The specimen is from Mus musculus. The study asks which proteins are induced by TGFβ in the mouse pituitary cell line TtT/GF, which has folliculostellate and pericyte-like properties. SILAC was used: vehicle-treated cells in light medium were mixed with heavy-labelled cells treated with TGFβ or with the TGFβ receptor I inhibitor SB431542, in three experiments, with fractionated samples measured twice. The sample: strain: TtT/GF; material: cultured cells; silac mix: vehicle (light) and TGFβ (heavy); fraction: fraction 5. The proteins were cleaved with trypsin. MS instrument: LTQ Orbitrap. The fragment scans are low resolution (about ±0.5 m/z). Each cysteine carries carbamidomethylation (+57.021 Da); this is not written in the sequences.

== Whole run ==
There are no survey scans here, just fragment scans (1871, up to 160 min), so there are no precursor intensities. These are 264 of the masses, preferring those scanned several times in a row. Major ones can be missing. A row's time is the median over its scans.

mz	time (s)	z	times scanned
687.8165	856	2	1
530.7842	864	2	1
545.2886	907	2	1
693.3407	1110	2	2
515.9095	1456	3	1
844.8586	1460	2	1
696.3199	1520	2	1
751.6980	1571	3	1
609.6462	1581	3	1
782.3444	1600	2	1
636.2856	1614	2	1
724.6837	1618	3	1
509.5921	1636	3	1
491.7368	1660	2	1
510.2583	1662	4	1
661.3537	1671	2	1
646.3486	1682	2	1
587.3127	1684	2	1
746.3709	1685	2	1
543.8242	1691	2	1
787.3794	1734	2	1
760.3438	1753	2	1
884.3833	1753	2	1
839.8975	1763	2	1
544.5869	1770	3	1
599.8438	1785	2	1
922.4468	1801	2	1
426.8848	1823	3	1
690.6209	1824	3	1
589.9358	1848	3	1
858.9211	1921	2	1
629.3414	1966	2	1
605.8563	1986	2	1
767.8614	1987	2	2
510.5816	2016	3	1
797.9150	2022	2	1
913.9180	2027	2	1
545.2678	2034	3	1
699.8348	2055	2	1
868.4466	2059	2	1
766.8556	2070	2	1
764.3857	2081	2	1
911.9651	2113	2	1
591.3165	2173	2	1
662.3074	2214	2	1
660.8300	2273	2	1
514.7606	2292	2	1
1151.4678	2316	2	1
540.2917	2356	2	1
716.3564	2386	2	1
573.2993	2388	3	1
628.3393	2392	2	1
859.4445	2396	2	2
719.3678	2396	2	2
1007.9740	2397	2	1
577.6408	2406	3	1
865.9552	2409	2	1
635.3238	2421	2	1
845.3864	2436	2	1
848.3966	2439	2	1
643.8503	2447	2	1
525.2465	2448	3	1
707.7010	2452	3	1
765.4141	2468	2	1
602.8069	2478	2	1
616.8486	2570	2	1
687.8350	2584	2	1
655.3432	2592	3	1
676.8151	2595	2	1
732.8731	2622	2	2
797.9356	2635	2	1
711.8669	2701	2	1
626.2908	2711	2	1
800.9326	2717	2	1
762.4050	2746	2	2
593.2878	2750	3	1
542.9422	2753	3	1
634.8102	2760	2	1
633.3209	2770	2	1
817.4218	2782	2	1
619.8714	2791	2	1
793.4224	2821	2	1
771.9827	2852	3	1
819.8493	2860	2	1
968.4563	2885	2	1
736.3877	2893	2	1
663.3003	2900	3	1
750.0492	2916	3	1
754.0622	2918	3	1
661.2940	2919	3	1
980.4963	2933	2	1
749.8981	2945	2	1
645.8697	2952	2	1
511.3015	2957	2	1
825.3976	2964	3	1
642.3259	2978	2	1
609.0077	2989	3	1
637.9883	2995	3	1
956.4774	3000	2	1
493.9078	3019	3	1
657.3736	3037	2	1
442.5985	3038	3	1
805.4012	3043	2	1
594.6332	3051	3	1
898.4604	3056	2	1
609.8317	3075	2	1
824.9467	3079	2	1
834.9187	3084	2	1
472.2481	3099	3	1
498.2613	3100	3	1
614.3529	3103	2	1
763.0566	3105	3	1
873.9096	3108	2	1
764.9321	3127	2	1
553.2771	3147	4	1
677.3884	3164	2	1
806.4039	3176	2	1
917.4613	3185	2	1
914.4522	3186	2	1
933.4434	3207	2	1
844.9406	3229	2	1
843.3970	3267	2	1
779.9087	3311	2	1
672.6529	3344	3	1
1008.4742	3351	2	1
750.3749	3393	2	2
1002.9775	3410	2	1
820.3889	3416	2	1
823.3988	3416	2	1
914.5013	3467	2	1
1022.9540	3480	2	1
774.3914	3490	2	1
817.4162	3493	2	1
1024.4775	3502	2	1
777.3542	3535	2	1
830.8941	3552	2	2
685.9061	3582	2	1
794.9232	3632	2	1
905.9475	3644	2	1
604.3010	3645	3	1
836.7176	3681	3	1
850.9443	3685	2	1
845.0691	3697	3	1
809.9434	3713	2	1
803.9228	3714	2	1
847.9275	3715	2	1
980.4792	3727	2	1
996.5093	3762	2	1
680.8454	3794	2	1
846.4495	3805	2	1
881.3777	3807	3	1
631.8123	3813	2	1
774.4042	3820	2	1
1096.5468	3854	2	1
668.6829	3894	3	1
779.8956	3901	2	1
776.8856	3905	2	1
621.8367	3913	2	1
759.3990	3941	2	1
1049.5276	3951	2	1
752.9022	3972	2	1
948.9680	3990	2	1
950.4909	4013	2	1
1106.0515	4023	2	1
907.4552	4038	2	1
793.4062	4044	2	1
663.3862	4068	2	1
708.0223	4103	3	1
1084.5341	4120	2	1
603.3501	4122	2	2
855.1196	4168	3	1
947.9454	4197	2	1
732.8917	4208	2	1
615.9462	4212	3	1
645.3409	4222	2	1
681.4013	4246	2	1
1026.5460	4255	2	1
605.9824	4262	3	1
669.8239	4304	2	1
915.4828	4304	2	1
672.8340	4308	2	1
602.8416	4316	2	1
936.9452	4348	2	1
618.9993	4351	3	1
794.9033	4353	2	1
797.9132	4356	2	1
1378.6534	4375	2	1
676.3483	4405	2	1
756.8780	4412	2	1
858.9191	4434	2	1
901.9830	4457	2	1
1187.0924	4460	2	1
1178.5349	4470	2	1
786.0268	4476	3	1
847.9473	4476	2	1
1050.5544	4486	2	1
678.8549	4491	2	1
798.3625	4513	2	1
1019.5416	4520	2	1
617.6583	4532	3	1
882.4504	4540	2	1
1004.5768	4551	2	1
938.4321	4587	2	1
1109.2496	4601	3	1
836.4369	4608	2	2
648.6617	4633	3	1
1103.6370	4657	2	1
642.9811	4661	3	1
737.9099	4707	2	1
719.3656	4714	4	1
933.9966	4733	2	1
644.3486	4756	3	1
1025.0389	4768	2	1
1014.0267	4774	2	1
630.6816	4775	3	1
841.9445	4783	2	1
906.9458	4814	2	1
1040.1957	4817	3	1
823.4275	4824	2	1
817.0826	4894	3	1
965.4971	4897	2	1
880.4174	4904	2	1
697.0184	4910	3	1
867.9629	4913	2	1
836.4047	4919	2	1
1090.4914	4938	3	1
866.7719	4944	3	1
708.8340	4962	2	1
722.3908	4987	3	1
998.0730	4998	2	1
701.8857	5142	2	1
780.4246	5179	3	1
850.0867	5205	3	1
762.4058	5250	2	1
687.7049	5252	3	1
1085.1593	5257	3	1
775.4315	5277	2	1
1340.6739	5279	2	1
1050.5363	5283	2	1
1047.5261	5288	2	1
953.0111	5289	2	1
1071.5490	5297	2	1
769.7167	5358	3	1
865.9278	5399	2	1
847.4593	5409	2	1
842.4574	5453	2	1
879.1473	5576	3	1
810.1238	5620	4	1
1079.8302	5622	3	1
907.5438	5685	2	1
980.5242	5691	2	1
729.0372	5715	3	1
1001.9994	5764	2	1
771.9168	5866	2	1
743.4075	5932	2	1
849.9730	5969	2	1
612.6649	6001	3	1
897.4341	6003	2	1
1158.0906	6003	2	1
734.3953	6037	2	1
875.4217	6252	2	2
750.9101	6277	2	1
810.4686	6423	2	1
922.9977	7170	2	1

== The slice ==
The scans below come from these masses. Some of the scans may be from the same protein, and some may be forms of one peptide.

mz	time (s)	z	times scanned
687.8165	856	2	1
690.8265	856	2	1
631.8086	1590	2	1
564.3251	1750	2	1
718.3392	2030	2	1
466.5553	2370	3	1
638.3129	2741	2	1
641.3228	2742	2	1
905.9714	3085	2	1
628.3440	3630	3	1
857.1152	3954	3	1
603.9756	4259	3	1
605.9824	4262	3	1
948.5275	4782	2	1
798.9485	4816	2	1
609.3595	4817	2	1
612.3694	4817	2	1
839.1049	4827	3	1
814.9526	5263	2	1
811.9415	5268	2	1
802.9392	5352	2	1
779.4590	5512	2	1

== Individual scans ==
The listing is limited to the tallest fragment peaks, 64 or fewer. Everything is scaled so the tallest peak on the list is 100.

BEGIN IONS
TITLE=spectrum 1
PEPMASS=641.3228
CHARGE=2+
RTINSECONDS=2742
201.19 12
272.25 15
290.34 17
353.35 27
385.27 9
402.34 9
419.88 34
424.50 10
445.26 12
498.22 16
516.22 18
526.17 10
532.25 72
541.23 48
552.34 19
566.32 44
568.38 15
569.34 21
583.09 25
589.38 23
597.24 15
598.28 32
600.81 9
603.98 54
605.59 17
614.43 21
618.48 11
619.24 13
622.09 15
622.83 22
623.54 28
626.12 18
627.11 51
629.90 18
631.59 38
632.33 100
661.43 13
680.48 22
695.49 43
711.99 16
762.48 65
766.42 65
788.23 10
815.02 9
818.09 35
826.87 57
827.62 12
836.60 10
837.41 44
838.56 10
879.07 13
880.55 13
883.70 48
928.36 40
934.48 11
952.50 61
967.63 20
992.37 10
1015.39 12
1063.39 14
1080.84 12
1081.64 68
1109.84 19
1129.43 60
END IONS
Best candidate: SLEDAAEYIHK(+6) - high, 99%
Fragment matches: 201.19 is b2 | 272.25 is y2-18 | 290.34 is y2 | 385.27 is y3-18 | 445.26 is b4 | 498.22 is b5-18 | 516.22 is b5 | 541.23 is y9(2+) | 566.32 is y4 | 569.34 is b6-18 | 598.28 is y10(2+) | 632.33 is p-18(2+) | 695.49 is y5 | 766.42 is y6 | 837.41 is y7 | 838.56 is y7 M+1 | 934.48 is y8-18 | 952.50 is y8 | 992.37 is b9 | 1081.64 is y9 | 1129.43 is b10

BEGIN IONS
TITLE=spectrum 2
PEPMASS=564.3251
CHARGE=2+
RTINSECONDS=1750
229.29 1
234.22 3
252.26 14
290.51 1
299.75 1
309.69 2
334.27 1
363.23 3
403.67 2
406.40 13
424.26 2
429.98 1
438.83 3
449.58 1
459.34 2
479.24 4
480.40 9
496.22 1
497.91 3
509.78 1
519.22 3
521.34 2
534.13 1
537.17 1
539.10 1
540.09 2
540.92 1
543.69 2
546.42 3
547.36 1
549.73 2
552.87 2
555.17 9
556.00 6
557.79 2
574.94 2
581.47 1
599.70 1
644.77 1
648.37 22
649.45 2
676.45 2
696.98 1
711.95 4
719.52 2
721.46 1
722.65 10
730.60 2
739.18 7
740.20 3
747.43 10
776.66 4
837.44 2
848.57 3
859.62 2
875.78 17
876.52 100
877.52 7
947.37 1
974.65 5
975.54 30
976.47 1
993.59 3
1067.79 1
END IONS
Best candidate: R(+6)QDLEVEVK(+6) - high, 99%
Fragment matches: 234.22 is y2-18 | 252.26 is y2 | 363.23 is y3-18 | 406.40 is b3 | 438.83 is b7(2+) | 480.40 is y4 | 519.22 is b4 | 555.17 is p-18(2+) | 648.37 is b5 | 649.45 is b5 M+1 | 719.52 is a6 | 722.65 is y6 | 747.43 is b6 | 848.57 is a7 | 859.62 is b7-17 | 876.52 is b7 | 877.52 is b7 M+1 | 975.54 is b8 | 976.47 is b8 M+1

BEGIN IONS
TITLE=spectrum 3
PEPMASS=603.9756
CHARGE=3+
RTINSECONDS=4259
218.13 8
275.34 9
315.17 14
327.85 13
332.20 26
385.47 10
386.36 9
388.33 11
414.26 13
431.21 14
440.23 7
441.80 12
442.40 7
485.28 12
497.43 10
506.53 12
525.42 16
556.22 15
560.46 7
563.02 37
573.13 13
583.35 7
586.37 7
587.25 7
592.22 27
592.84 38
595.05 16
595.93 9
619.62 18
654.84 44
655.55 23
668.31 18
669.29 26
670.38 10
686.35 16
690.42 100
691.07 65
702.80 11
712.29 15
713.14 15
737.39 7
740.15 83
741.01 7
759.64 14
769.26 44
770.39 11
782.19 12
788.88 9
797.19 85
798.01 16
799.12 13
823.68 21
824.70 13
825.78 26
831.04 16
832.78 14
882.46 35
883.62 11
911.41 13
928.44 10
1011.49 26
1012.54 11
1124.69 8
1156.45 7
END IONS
Best candidate: CGNVAAILELDEHLQK - high, 99%
Fragment matches: 218.13 is b2 | 275.34 is y2 | 315.17 is b3-17 | 327.85 is y5(2+) | 332.20 is b3 | 385.47 is y6(2+) | 388.33 is y3 | 431.21 is b4 | 441.80 is y7(2+) | 485.28 is b5-17 | 506.53 is y8(2+) | 525.42 is y4 | 556.22 is b6-17 | 563.02 is y9(2+) | 573.13 is b6 | 619.62 is y10(2+) | 654.84 is y11(2+) | 668.31 is b7-18 | 669.29 is b7-17 | 670.38 is b7-17 M+1 | 686.35 is b7 | 690.42 is y12(2+) | 712.29 is b13(2+) | 740.15 is y13(2+) | 759.64 is b14-18(2+) | 769.26 is y6 | 770.39 is y6 M+1 | 797.19 is y14(2+) | 825.78 is y15(2+) | 832.78 is b15(2+) | 882.46 is y7 | 883.62 is y7 M+1 | 928.44 is b9 | 1011.49 is y8 | 1012.54 is y8 M+1 | 1124.69 is y9 | 1156.45 is b11

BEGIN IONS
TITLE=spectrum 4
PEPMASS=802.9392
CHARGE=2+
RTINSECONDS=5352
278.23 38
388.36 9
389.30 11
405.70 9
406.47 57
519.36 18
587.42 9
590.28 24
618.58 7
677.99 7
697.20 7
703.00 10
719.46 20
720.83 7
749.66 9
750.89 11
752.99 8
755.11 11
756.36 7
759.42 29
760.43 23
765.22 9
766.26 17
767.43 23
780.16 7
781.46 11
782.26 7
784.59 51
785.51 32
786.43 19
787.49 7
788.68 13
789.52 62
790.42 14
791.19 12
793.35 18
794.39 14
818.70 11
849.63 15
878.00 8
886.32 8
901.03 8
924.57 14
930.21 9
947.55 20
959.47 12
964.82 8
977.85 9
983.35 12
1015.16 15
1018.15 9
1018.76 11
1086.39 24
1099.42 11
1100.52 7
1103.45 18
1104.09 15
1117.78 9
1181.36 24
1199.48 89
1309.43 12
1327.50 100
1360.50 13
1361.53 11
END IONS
Best candidate: WSTLVAEVEALQPR(+6) - fairly high, 95%
Fragment matches: 278.23 is y2 | 406.47 is y3 | 519.36 is y4 | 587.42 is b5 | 590.28 is y5 | 719.46 is y6 | 886.32 is b8 | 947.55 is y8 | 1018.76 is y9 | 1086.39 is b10 | 1117.78 is y10 | 1199.48 is b11 | 1327.50 is b12

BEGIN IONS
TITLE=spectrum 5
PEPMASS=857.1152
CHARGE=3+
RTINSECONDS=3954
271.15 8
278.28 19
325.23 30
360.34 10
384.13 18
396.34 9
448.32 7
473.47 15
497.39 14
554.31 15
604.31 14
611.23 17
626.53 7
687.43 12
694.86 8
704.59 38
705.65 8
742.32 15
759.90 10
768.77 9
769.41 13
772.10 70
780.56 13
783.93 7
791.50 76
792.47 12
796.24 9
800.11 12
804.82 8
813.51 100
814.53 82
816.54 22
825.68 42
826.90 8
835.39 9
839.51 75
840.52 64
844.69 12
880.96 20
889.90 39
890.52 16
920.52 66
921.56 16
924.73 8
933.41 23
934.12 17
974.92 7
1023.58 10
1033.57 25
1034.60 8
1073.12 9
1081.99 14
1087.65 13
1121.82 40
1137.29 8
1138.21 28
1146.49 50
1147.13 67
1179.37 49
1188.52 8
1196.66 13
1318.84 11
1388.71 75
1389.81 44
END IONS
Best candidate: VIDPVTGK(+6)PCAGTAYLESPLSEPR(+6) - high, 99%
Fragment matches: 278.28 is y2 | 396.34 is y7(2+) | 448.32 is b9-18(2+) | 687.43 is b14(2+) or y6-17 | 704.59 is y6 | 705.65 is y6 M+1 | 759.90 is b15-18(2+) | 791.50 is y7 | 792.47 is y7 M+1 | 816.54 is b8 | 825.68 is b16(2+) | 880.96 is b17-18(2+) | 889.90 is b17(2+) | 920.52 is y8 | 921.56 is y8 M+1 | 924.73 is b18-18(2+) | 933.41 is b18(2+) | 1023.58 is y19(2+) | 1033.57 is y9 | 1034.60 is y9 M+1 | 1073.12 is y20(2+) or b21-18(2+) | 1081.99 is b21(2+) | 1121.82 is y21(2+) | 1146.49 is b22(2+) | 1179.37 is y22(2+) | 1196.66 is y10

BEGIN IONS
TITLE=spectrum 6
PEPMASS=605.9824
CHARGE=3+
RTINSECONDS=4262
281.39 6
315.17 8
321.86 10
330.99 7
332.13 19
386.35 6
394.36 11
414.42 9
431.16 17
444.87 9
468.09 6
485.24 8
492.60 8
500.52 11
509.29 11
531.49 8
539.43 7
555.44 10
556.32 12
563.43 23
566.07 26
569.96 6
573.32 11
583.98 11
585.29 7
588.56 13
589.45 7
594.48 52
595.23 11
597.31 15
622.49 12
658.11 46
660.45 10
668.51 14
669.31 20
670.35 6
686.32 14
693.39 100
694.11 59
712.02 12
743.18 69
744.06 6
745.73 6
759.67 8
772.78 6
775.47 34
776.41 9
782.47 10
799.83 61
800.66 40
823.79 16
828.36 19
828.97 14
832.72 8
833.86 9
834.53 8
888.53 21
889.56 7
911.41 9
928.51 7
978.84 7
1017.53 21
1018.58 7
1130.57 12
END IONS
Relative to scan 3, this peptide measures about 6.02 Da heavier. Recurring here: scan 3's b3, b4, b6, b7, b9 and b13(2+). Moved by the same mass, divided by the ion's charge: that scan's y3 to 394.36, y4 to 531.49, y6 to 775.47, y7 to 888.53, y7(2+) to 444.87.
Best candidate: CGNVAAILELDEHLQK(+6) - high, 99%
Fragment matches: 315.17 is b3-17 | 332.13 is b3 | 394.36 is y3 | 431.16 is b4 | 444.87 is y7(2+) | 485.24 is b5-17 | 509.29 is y8(2+) | 531.49 is y4 | 566.07 is y9(2+) | 569.96 is b11-18(2+) | 573.32 is b6 | 622.49 is y10(2+) | 658.11 is y11(2+) | 660.45 is y5 | 669.31 is b7-17 | 670.35 is b7-17 M+1 | 686.32 is b7 | 693.39 is y12(2+) | 712.02 is b13(2+) | 743.18 is y13(2+) | 775.47 is y6 | 776.41 is y6 M+1 | 799.83 is y14(2+) | 828.36 is y15(2+) | 888.53 is y7 | 889.56 is y7 M+1 | 911.41 is b9-17 | 928.51 is b9 | 1017.53 is y8 | 1018.58 is y8 M+1 | 1130.57 is y9

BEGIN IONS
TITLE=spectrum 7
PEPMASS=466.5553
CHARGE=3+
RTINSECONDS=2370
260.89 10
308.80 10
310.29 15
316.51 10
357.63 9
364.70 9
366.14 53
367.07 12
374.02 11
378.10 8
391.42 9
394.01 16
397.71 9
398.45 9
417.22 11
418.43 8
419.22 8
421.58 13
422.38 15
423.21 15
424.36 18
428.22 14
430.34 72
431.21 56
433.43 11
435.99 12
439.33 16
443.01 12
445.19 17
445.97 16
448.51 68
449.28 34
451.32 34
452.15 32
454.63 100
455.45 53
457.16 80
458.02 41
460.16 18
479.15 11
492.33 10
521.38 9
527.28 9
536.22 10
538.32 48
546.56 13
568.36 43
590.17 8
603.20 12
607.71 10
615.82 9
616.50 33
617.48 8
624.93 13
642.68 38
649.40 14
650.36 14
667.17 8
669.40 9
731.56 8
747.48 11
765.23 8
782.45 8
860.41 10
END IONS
Best candidate: LFHFADENNER(+6) - high, 99%
Fragment matches: 308.80 is b5(2+) | 310.29 is y2 | 366.14 is b6(2+) | 398.45 is b3 | 424.36 is y3 | 521.38 is y4-17 | 527.28 is b4-18 | 538.32 is y4 | 616.50 is b5 | 617.48 is b5 M+1 | 642.68 is y10(2+) | 667.17 is y5 | 731.56 is b6 | 782.45 is y6 | 860.41 is b7

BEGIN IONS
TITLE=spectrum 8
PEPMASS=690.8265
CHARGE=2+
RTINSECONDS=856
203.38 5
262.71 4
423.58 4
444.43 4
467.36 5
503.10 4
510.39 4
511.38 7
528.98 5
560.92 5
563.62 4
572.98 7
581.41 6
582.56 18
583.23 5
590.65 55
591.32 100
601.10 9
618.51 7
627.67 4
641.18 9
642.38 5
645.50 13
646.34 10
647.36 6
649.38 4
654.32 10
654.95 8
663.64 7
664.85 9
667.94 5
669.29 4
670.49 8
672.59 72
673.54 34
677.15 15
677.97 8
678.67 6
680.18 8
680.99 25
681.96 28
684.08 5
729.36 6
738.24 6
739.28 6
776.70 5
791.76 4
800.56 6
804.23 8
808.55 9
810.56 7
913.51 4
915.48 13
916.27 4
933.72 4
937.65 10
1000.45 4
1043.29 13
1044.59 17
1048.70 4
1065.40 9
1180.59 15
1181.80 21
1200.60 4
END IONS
Best candidate: AQHEDQVEQYK(+6) - high, 99%
Fragment matches: 444.43 is y3 | 581.41 is b5 | 582.56 is y9-18(2+) | 591.32 is y9(2+) | 672.59 is y5 | 673.54 is y5 M+1 | 681.96 is p-18(2+) | 800.56 is y6 | 808.55 is b7 | 915.48 is y7 | 937.65 is b8 | 1044.59 is y8 | 1048.70 is b9-17 | 1065.40 is b9 | 1181.80 is y9

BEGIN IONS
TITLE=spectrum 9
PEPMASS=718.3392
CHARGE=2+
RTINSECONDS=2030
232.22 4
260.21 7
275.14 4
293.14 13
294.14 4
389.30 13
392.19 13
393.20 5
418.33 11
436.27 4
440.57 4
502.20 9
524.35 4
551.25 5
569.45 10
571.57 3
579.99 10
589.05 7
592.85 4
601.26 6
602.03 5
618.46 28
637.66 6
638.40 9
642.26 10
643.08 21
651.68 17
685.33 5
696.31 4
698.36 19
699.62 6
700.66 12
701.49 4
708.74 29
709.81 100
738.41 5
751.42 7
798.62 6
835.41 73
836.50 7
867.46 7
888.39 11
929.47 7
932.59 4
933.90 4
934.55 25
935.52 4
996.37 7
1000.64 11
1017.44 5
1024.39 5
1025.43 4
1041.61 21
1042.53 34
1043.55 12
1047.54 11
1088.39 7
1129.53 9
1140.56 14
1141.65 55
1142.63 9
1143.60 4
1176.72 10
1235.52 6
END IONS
Best candidate: CVELVHEEMQR(+6) - high, 99%
Fragment matches: 232.22 is a2 | 260.21 is b2 | 389.30 is b3 | 418.33 is y6(2+) | 502.20 is b4 | 524.35 is y8(2+) | 569.45 is y4 | 579.99 is y9-18(2+) | 589.05 is y9(2+) | 601.26 is b5 | 638.40 is y10(2+) | 698.36 is y5 | 709.81 is p-18(2+) | 738.41 is b6 | 835.41 is y6 | 836.50 is y6 M+1 | 867.46 is b7 | 934.55 is y7 | 935.52 is y7 M+1 | 996.37 is b8 | 1047.54 is y8 | 1176.72 is y9

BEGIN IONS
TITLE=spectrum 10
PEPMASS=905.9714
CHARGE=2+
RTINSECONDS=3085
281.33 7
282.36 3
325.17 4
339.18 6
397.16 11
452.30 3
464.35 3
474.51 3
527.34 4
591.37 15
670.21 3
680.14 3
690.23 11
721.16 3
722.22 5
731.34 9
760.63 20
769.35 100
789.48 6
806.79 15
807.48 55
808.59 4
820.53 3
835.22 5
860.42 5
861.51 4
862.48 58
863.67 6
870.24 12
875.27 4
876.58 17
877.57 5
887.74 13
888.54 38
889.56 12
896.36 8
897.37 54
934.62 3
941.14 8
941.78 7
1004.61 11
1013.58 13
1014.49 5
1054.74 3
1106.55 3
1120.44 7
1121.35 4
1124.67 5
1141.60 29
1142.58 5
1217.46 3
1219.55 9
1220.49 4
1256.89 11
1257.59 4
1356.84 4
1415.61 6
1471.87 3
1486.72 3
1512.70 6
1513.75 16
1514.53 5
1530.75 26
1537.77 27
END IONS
Best candidate: CIPALDSLK(+6)PANEDQK(+6) - high, 99%
Fragment matches: 281.33 is y2 | 527.34 is a5 | 670.21 is b6 | 721.16 is y13(2+) | 760.63 is y14-18(2+) | 769.35 is y14(2+) | 789.48 is y7-18 | 807.48 is y7 | 808.59 is y7 M+1 | 870.24 is b8 | 897.37 is p-18(2+) | 1004.61 is b9 | 1054.74 is y9 | 1124.67 is y10-17 | 1141.60 is y10 | 1142.58 is y10 M+1 | 1256.89 is y11 | 1415.61 is b13 | 1512.70 is b14-18 | 1513.75 is b14-17 | 1530.75 is b14 | 1537.77 is y14

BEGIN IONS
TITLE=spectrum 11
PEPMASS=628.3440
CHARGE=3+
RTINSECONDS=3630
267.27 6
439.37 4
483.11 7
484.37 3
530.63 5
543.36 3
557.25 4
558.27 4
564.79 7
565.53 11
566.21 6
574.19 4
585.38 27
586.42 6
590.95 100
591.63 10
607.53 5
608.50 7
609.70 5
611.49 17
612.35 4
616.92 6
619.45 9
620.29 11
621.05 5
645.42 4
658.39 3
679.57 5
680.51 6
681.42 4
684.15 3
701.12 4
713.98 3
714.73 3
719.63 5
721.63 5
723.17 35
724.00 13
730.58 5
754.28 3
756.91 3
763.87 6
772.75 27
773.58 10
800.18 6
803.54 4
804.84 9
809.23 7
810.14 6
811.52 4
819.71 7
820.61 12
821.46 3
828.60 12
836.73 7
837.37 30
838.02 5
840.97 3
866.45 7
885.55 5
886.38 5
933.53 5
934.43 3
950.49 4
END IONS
Best candidate: LPEVSVEPVLTVHSENK(+6) - high, 99%
Fragment matches: 267.27 is y2 | 439.37 is b4 | 565.53 is y10(2+) | 590.95 is y16(3+) | 620.29 is y5 | 723.17 is y13(2+) | 754.28 is b7 | 772.75 is y14(2+) | 820.61 is y7 | 821.46 is y7 M+1 | 837.37 is y15(2+) | 885.55 is y16(2+) | 933.53 is y8 | 934.43 is y8 M+1 | 950.49 is b9

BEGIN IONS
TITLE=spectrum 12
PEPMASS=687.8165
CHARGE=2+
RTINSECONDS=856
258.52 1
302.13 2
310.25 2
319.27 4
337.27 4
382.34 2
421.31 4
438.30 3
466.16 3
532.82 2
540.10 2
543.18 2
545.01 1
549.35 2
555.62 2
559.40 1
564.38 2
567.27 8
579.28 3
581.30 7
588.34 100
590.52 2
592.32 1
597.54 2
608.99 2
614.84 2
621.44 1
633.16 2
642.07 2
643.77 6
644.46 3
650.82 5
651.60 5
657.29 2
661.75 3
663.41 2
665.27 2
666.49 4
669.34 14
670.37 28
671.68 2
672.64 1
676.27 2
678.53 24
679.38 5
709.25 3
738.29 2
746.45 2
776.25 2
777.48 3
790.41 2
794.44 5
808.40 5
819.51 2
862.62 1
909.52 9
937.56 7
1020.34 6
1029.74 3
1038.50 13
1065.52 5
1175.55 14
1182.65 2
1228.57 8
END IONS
Against scan 8, the neutral mass is about 6.02 Da lighter. The peaks in common include that scan's b5, b7, b8 and b9. Moved by the same mass: scan 8's y5 to 666.49, y6 to 794.44, y7 to 909.52, y8 to 1038.50, y9 to 1175.55.
Best candidate: AQHEDQVEQYK - high, 99%
Fragment matches: 310.25 is y2 | 319.27 is b3-18 | 337.27 is b3 | 421.31 is y3-17 | 466.16 is b4 | 549.35 is y4-18 | 567.27 is y4 | 581.30 is b5 | 588.34 is y9(2+) | 666.49 is y5 | 678.53 is p-18(2+) | 709.25 is b6 | 777.48 is y6-17 | 794.44 is y6 | 808.40 is b7 | 909.52 is y7 | 937.56 is b8 | 1038.50 is y8 | 1065.52 is b9 | 1175.55 is y9 | 1228.57 is b10

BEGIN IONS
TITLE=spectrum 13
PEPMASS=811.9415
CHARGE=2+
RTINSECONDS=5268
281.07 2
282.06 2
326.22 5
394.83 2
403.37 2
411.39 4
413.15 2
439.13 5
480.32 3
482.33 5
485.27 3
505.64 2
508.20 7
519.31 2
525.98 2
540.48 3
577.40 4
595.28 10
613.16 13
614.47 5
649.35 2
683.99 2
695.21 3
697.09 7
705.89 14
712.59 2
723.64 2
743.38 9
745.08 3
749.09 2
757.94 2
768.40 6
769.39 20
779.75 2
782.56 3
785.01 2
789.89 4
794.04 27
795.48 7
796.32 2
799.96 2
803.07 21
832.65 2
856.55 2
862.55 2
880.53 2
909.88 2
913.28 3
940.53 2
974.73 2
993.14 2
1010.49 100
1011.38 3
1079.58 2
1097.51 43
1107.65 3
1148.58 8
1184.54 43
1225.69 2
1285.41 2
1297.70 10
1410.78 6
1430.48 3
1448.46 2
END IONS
Best candidate: VLLLSSPGLEEFYR - high, 99%
Fragment matches: 326.22 is b3 | 411.39 is a4 | 485.27 is y3 | 508.20 is b5-18 | 595.28 is b6-18 | 705.89 is y12(2+) | 743.38 is y5 | 803.07 is p-18(2+) | 862.55 is b9-18 | 880.53 is b9 | 1010.49 is y8 | 1011.38 is y8 M+1 | 1079.58 is y9-18 | 1097.51 is y9 | 1184.54 is y10 | 1297.70 is y11 | 1410.78 is y12

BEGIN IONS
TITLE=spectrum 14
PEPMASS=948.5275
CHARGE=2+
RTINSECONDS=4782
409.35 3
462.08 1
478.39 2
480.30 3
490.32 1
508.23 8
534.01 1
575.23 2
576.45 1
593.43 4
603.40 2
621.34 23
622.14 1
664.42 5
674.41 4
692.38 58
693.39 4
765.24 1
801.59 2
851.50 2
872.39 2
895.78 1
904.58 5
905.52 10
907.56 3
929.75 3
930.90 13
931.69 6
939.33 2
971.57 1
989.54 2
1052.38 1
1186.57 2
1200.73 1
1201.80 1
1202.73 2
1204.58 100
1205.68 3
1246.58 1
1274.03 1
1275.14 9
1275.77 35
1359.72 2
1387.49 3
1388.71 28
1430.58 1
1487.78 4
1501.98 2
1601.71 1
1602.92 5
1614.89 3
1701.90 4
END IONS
Best candidate: GHVDVLAPTVQELAALEK(+6) - high, 99%
Fragment matches: 409.35 is b4 | 480.30 is a5 | 508.23 is b5 | 593.43 is a6 | 621.34 is b6 | 622.14 is b6 M+1 | 664.42 is a7 | 674.41 is b7-18 | 692.38 is b7 | 693.39 is b7 M+1 | 907.56 is y8 | 971.57 is b10-18 | 1186.57 is y11-18 | 1204.58 is y11 | 1205.68 is y11 M+1 | 1275.77 is y12 | 1359.72 is b13 | 1388.71 is y13 | 1487.78 is y14 | 1602.92 is y15 | 1614.89 is b16 | 1701.90 is y16

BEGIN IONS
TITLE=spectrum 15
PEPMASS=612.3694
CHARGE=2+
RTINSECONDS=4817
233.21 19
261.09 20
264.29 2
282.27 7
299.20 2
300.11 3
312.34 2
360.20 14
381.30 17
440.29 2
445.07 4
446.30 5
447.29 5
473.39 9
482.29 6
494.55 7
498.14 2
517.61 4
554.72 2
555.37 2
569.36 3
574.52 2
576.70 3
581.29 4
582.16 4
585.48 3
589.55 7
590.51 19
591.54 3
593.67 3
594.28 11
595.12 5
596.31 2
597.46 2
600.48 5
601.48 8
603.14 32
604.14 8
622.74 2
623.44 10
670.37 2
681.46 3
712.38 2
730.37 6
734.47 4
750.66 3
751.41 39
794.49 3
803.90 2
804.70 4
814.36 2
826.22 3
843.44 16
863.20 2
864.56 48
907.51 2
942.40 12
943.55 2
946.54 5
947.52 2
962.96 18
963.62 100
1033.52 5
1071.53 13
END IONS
Best candidate: FIVLQELVEK(+6) - high, 99%
Fragment matches: 233.21 is a2 | 261.09 is b2 | 264.29 is y2-18 | 282.27 is y2 | 360.20 is b3 | 381.30 is y3 | 473.39 is b4 | 494.55 is y4 | 601.48 is b5 | 603.14 is p-18(2+) | 623.44 is y5 | 712.38 is b6-18 | 730.37 is b6 | 734.47 is y6-17 | 751.41 is y6 | 843.44 is b7 | 864.56 is y7 | 942.40 is b8 | 943.55 is b8 M+1 | 946.54 is y8-17 | 947.52 is y8-17 M+1 | 963.62 is y8 | 1071.53 is b9

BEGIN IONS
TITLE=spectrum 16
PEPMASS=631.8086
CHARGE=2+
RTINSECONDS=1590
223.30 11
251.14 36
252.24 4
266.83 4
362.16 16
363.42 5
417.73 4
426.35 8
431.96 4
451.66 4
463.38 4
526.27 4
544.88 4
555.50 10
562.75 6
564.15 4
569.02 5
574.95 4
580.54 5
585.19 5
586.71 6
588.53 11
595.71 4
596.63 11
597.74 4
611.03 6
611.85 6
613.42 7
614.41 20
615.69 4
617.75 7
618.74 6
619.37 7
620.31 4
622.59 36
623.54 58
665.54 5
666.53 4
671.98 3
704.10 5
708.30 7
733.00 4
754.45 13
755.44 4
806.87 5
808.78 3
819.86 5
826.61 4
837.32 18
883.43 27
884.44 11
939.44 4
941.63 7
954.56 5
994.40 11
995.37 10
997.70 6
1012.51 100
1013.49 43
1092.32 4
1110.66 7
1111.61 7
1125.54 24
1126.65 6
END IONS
Best candidate: HLEEAQECLK(+6) - high, 99%
Fragment matches: 223.30 is a2 | 251.14 is b2 | 362.16 is b3-18 | 426.35 is y3 | 555.50 is y4 | 622.59 is p-18(2+) | 708.30 is b6 | 754.45 is y6 | 755.44 is y6 M+1 | 837.32 is b7 | 883.43 is y7 | 884.44 is y7 M+1 | 994.40 is y8-18 | 1012.51 is y8 | 1013.49 is y8 M+1 | 1125.54 is y9 | 1126.65 is y9 M+1

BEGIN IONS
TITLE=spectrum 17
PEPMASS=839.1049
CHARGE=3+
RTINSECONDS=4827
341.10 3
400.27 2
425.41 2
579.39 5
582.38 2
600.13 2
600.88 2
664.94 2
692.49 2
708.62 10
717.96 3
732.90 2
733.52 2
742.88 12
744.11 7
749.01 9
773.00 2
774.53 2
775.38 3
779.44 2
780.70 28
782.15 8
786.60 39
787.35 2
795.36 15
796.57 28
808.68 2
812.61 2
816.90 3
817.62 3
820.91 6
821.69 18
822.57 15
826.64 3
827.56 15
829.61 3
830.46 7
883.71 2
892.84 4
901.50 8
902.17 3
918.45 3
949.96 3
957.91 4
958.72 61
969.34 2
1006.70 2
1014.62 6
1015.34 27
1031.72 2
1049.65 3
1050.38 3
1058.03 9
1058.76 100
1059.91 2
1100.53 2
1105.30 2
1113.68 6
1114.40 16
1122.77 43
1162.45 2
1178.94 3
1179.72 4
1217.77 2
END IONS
Best candidate: SALQSINEWASQTTDGK(+6)LPEVTK(+6) - high, 99%
Fragment matches: 400.27 is b4 | 579.39 is y5 | 582.38 is b6-18 | 600.88 is y11(2+) | 708.62 is y13(2+) | 742.88 is y20-18(3+) | 749.01 is y20(3+) | 786.60 is y21(3+) | 816.90 is b15(2+) | 826.64 is y7 | 901.50 is y16(2+) | 958.72 is y17(2+) | 1015.34 is y18(2+) | 1058.76 is y19(2+) | 1100.53 is b10 | 1122.77 is y20(2+)

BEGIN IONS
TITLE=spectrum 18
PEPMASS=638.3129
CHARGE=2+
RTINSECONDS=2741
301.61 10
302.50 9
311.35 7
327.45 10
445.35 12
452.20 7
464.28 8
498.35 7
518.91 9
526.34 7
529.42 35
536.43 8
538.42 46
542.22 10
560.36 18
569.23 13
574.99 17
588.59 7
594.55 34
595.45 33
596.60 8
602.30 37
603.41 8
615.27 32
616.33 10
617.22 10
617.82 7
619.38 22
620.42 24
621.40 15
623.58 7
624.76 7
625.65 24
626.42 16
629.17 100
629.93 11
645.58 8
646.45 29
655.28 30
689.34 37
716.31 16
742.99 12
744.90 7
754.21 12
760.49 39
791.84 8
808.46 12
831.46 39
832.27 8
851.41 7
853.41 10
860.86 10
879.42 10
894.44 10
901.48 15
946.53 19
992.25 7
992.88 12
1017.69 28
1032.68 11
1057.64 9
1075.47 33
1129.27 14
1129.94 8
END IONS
Compared with scan 1, this peptide measures about 6.02 Da lighter. Shared peaks include scan 1's b4. Moved by the same mass: scan 1's y4 to 560.36, y5 to 689.34, y6 to 760.49, y7 to 831.46, y8 to 946.53.
Best candidate: SLEDAAEYIHK - high, 99%
Fragment matches: 445.35 is b4 | 498.35 is b5-18 | 529.42 is y9-18(2+) | 538.42 is y9(2+) | 542.22 is y4-18 | 560.36 is y4 | 569.23 is b6-18 | 629.17 is p-18(2+) | 689.34 is y5 | 716.31 is b7 | 760.49 is y6 | 831.46 is y7 | 832.27 is y7 M+1 | 851.41 is a8 | 879.42 is b8 | 946.53 is y8 | 1075.47 is y9

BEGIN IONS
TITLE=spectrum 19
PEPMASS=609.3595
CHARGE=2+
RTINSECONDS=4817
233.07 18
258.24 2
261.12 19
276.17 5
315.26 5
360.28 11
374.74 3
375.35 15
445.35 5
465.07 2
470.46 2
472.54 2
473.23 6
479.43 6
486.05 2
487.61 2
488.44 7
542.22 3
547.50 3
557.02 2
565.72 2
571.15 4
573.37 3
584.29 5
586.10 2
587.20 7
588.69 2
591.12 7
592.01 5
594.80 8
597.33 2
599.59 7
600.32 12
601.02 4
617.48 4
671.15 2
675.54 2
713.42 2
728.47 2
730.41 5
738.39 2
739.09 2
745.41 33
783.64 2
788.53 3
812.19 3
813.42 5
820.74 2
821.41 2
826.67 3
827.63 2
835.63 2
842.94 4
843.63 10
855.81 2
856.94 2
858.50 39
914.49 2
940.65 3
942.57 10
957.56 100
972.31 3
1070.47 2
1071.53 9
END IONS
Compared with scan 15, the neutral mass is about 6.02 Da lighter. The peaks in common include scan 15's b2, b3, b4, b6, b7, b8 and b9. Moved by the same mass: that scan's y2 to 276.17, y3 to 375.35, y4 to 488.44, y5 to 617.48, y6 to 745.41.
Best candidate: FIVLQELVEK - high, 99%
Fragment matches: 233.07 is a2 | 261.12 is b2 | 276.17 is y2 | 360.28 is b3 | 375.35 is y3 | 445.35 is a4 | 473.23 is b4 | 479.43 is y8(2+) | 488.44 is y4 | 573.37 is a5 | 584.29 is b5-17 | 617.48 is y5 | 713.42 is b6-17 | 730.41 is b6 | 745.41 is y6 | 843.63 is b7 | 858.50 is y7 | 942.57 is b8 | 957.56 is y8 | 1071.53 is b9

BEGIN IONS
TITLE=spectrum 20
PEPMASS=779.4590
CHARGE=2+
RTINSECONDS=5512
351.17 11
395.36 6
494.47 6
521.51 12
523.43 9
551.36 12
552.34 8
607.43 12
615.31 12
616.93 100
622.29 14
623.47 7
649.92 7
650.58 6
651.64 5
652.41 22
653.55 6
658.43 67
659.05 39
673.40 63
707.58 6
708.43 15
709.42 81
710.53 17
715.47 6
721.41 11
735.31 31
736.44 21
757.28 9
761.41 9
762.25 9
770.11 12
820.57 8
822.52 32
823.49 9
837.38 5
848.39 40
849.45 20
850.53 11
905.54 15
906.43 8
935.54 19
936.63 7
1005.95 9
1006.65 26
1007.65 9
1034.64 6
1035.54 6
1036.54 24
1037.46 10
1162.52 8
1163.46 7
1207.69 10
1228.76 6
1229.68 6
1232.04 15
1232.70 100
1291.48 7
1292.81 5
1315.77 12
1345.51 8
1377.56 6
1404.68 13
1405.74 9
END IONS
Best candidate: VLLPVWEAEGLGLR(+6) - high, 99%
Fragment matches: 351.17 is y3 | 395.36 is a4 | 494.47 is a5 | 521.51 is y5 | 616.93 is y11(2+) | 650.58 is y6 | 673.40 is y12(2+) | 708.43 is b6 | 721.41 is y7 | 837.38 is b7 | 1036.54 is y9 | 1207.69 is b11 | 1232.70 is y11

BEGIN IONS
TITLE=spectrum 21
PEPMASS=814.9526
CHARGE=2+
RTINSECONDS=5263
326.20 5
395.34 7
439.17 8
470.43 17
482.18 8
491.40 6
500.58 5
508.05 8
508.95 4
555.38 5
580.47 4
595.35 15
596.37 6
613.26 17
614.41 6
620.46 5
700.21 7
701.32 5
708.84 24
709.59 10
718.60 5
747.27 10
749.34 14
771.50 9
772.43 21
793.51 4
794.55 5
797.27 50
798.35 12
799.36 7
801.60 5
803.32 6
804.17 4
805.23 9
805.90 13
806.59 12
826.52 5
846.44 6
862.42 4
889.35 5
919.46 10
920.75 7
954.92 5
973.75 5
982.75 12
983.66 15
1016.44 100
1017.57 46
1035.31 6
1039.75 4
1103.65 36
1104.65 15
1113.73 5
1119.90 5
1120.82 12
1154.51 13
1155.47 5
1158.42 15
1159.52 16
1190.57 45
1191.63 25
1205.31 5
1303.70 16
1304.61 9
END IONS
Relative to scan 13, this peptide measures about 6.02 Da heavier. Moved by the same mass: that scan's y3 to 491.40, y5 to 749.34, y8 to 1016.44, y9 to 1103.65, y10 to 1190.57.
Best candidate: VLLLSSPGLEEFYR(+6) - high, 99%
Fragment matches: 439.17 is b4 | 491.40 is y3 | 595.35 is b6-18 | 596.37 is b6-18 M+1 | 613.26 is b6 | 614.41 is b6 M+1 | 620.46 is y4 | 708.84 is y12(2+) | 749.34 is y5 | 805.90 is p-18(2+) | 862.42 is y6 | 919.46 is y7 | 1016.44 is y8 | 1017.57 is y8 M+1 | 1103.65 is y9 | 1104.65 is y9 M+1 | 1190.57 is y10 | 1191.63 is y10 M+1 | 1303.70 is y11 | 1304.61 is y11 M+1

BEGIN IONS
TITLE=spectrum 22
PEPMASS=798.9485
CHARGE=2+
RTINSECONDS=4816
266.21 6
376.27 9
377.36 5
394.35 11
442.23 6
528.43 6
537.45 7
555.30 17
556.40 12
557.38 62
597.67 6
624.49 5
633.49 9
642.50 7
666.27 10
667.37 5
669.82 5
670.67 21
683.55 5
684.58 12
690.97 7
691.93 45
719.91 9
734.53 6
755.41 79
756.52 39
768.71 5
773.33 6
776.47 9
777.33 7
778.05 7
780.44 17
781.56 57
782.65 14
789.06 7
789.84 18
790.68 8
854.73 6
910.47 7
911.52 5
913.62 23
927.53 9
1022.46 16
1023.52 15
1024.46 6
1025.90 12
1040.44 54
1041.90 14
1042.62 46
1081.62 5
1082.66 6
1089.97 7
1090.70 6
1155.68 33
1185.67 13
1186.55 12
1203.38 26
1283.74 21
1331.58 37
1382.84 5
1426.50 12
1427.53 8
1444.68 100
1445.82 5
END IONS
Best candidate: TIVQLENEIYQIK(+6) - high, 99%
Fragment matches: 266.21 is y2 | 376.27 is y3-18 | 394.35 is y3 | 442.23 is b4 | 537.45 is b5-18 | 555.30 is b5 | 557.38 is y4 | 633.49 is y10-18(2+) | 642.50 is y10(2+) | 666.27 is b6-18 | 670.67 is y5 | 684.58 is b6 | 691.93 is y11(2+) | 780.44 is b7-18 | 789.84 is p-18(2+) | 910.47 is b8-17 | 913.62 is y7 | 927.53 is b8 | 1022.46 is b9-18 | 1040.44 is b9 | 1042.62 is y8 | 1155.68 is y9 | 1185.67 is b10-18 | 1186.55 is b10-18 M+1 | 1283.74 is y10 | 1331.58 is b11 | 1382.84 is y11 | 1444.68 is b12 | 1445.82 is b12 M+1

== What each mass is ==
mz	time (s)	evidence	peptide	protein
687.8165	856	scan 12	AQHEDQVEQYK	Lmna
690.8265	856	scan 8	AQHEDQVEQYK(+6)	Lmna
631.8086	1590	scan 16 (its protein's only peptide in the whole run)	HLEEAQECLK(+6)	Zw10 (rests on one peptide)
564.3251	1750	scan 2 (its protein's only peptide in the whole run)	R(+6)QDLEVEVK(+6)	Esyt2 (rests on one peptide)
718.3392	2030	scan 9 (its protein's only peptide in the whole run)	CVELVHEEMQR(+6)	Dnm1l (rests on one peptide)
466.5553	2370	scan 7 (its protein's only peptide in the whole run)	LFHFADENNER(+6)	Tram2 (rests on one peptide)
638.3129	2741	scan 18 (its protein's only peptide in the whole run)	SLEDAAEYIHK	Rai14 (rests on one peptide)
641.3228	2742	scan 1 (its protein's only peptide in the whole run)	SLEDAAEYIHK(+6)	Rai14 (rests on one peptide)
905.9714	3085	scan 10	CIPALDSLK(+6)PANEDQK(+6)	Hspd1
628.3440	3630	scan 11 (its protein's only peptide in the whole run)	LPEVSVEPVLTVHSENK(+6)	Pnn (rests on one peptide)
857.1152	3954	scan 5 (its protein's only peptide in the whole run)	VIDPVTGK(+6)PCAGTAYLESPLSEPR(+6)	Mrps17 (rests on one peptide)
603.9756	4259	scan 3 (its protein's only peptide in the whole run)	CGNVAAILELDEHLQK	Ppp4c (rests on one peptide)
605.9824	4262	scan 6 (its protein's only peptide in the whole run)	CGNVAAILELDEHLQK(+6)	Ppp4c (rests on one peptide)
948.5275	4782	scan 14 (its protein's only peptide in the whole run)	GHVDVLAPTVQELAALEK(+6)	Ddx1 (rests on one peptide)
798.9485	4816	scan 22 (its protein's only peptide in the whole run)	TIVQLENEIYQIK(+6)	Bcas2 (rests on one peptide)
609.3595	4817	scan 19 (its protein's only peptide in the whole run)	FIVLQELVEK	Utp15 (rests on one peptide)
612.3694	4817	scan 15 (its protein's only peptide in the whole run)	FIVLQELVEK(+6)	Utp15 (rests on one peptide)
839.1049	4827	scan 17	SALQSINEWASQTTDGK(+6)LPEVTK(+6)	Serpinh1
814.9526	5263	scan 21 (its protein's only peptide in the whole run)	VLLLSSPGLEEFYR(+6)	Ccar2 (rests on one peptide)
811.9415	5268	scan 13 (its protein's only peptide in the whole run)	VLLLSSPGLEEFYR	Ccar2 (rests on one peptide)
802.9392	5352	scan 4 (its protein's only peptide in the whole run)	WSTLVAEVEALQPR(+6)	Utrn (rests on one peptide)
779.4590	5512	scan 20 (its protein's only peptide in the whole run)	VLLPVWEAEGLGLR(+6)	Hectd3 (rests on one peptide)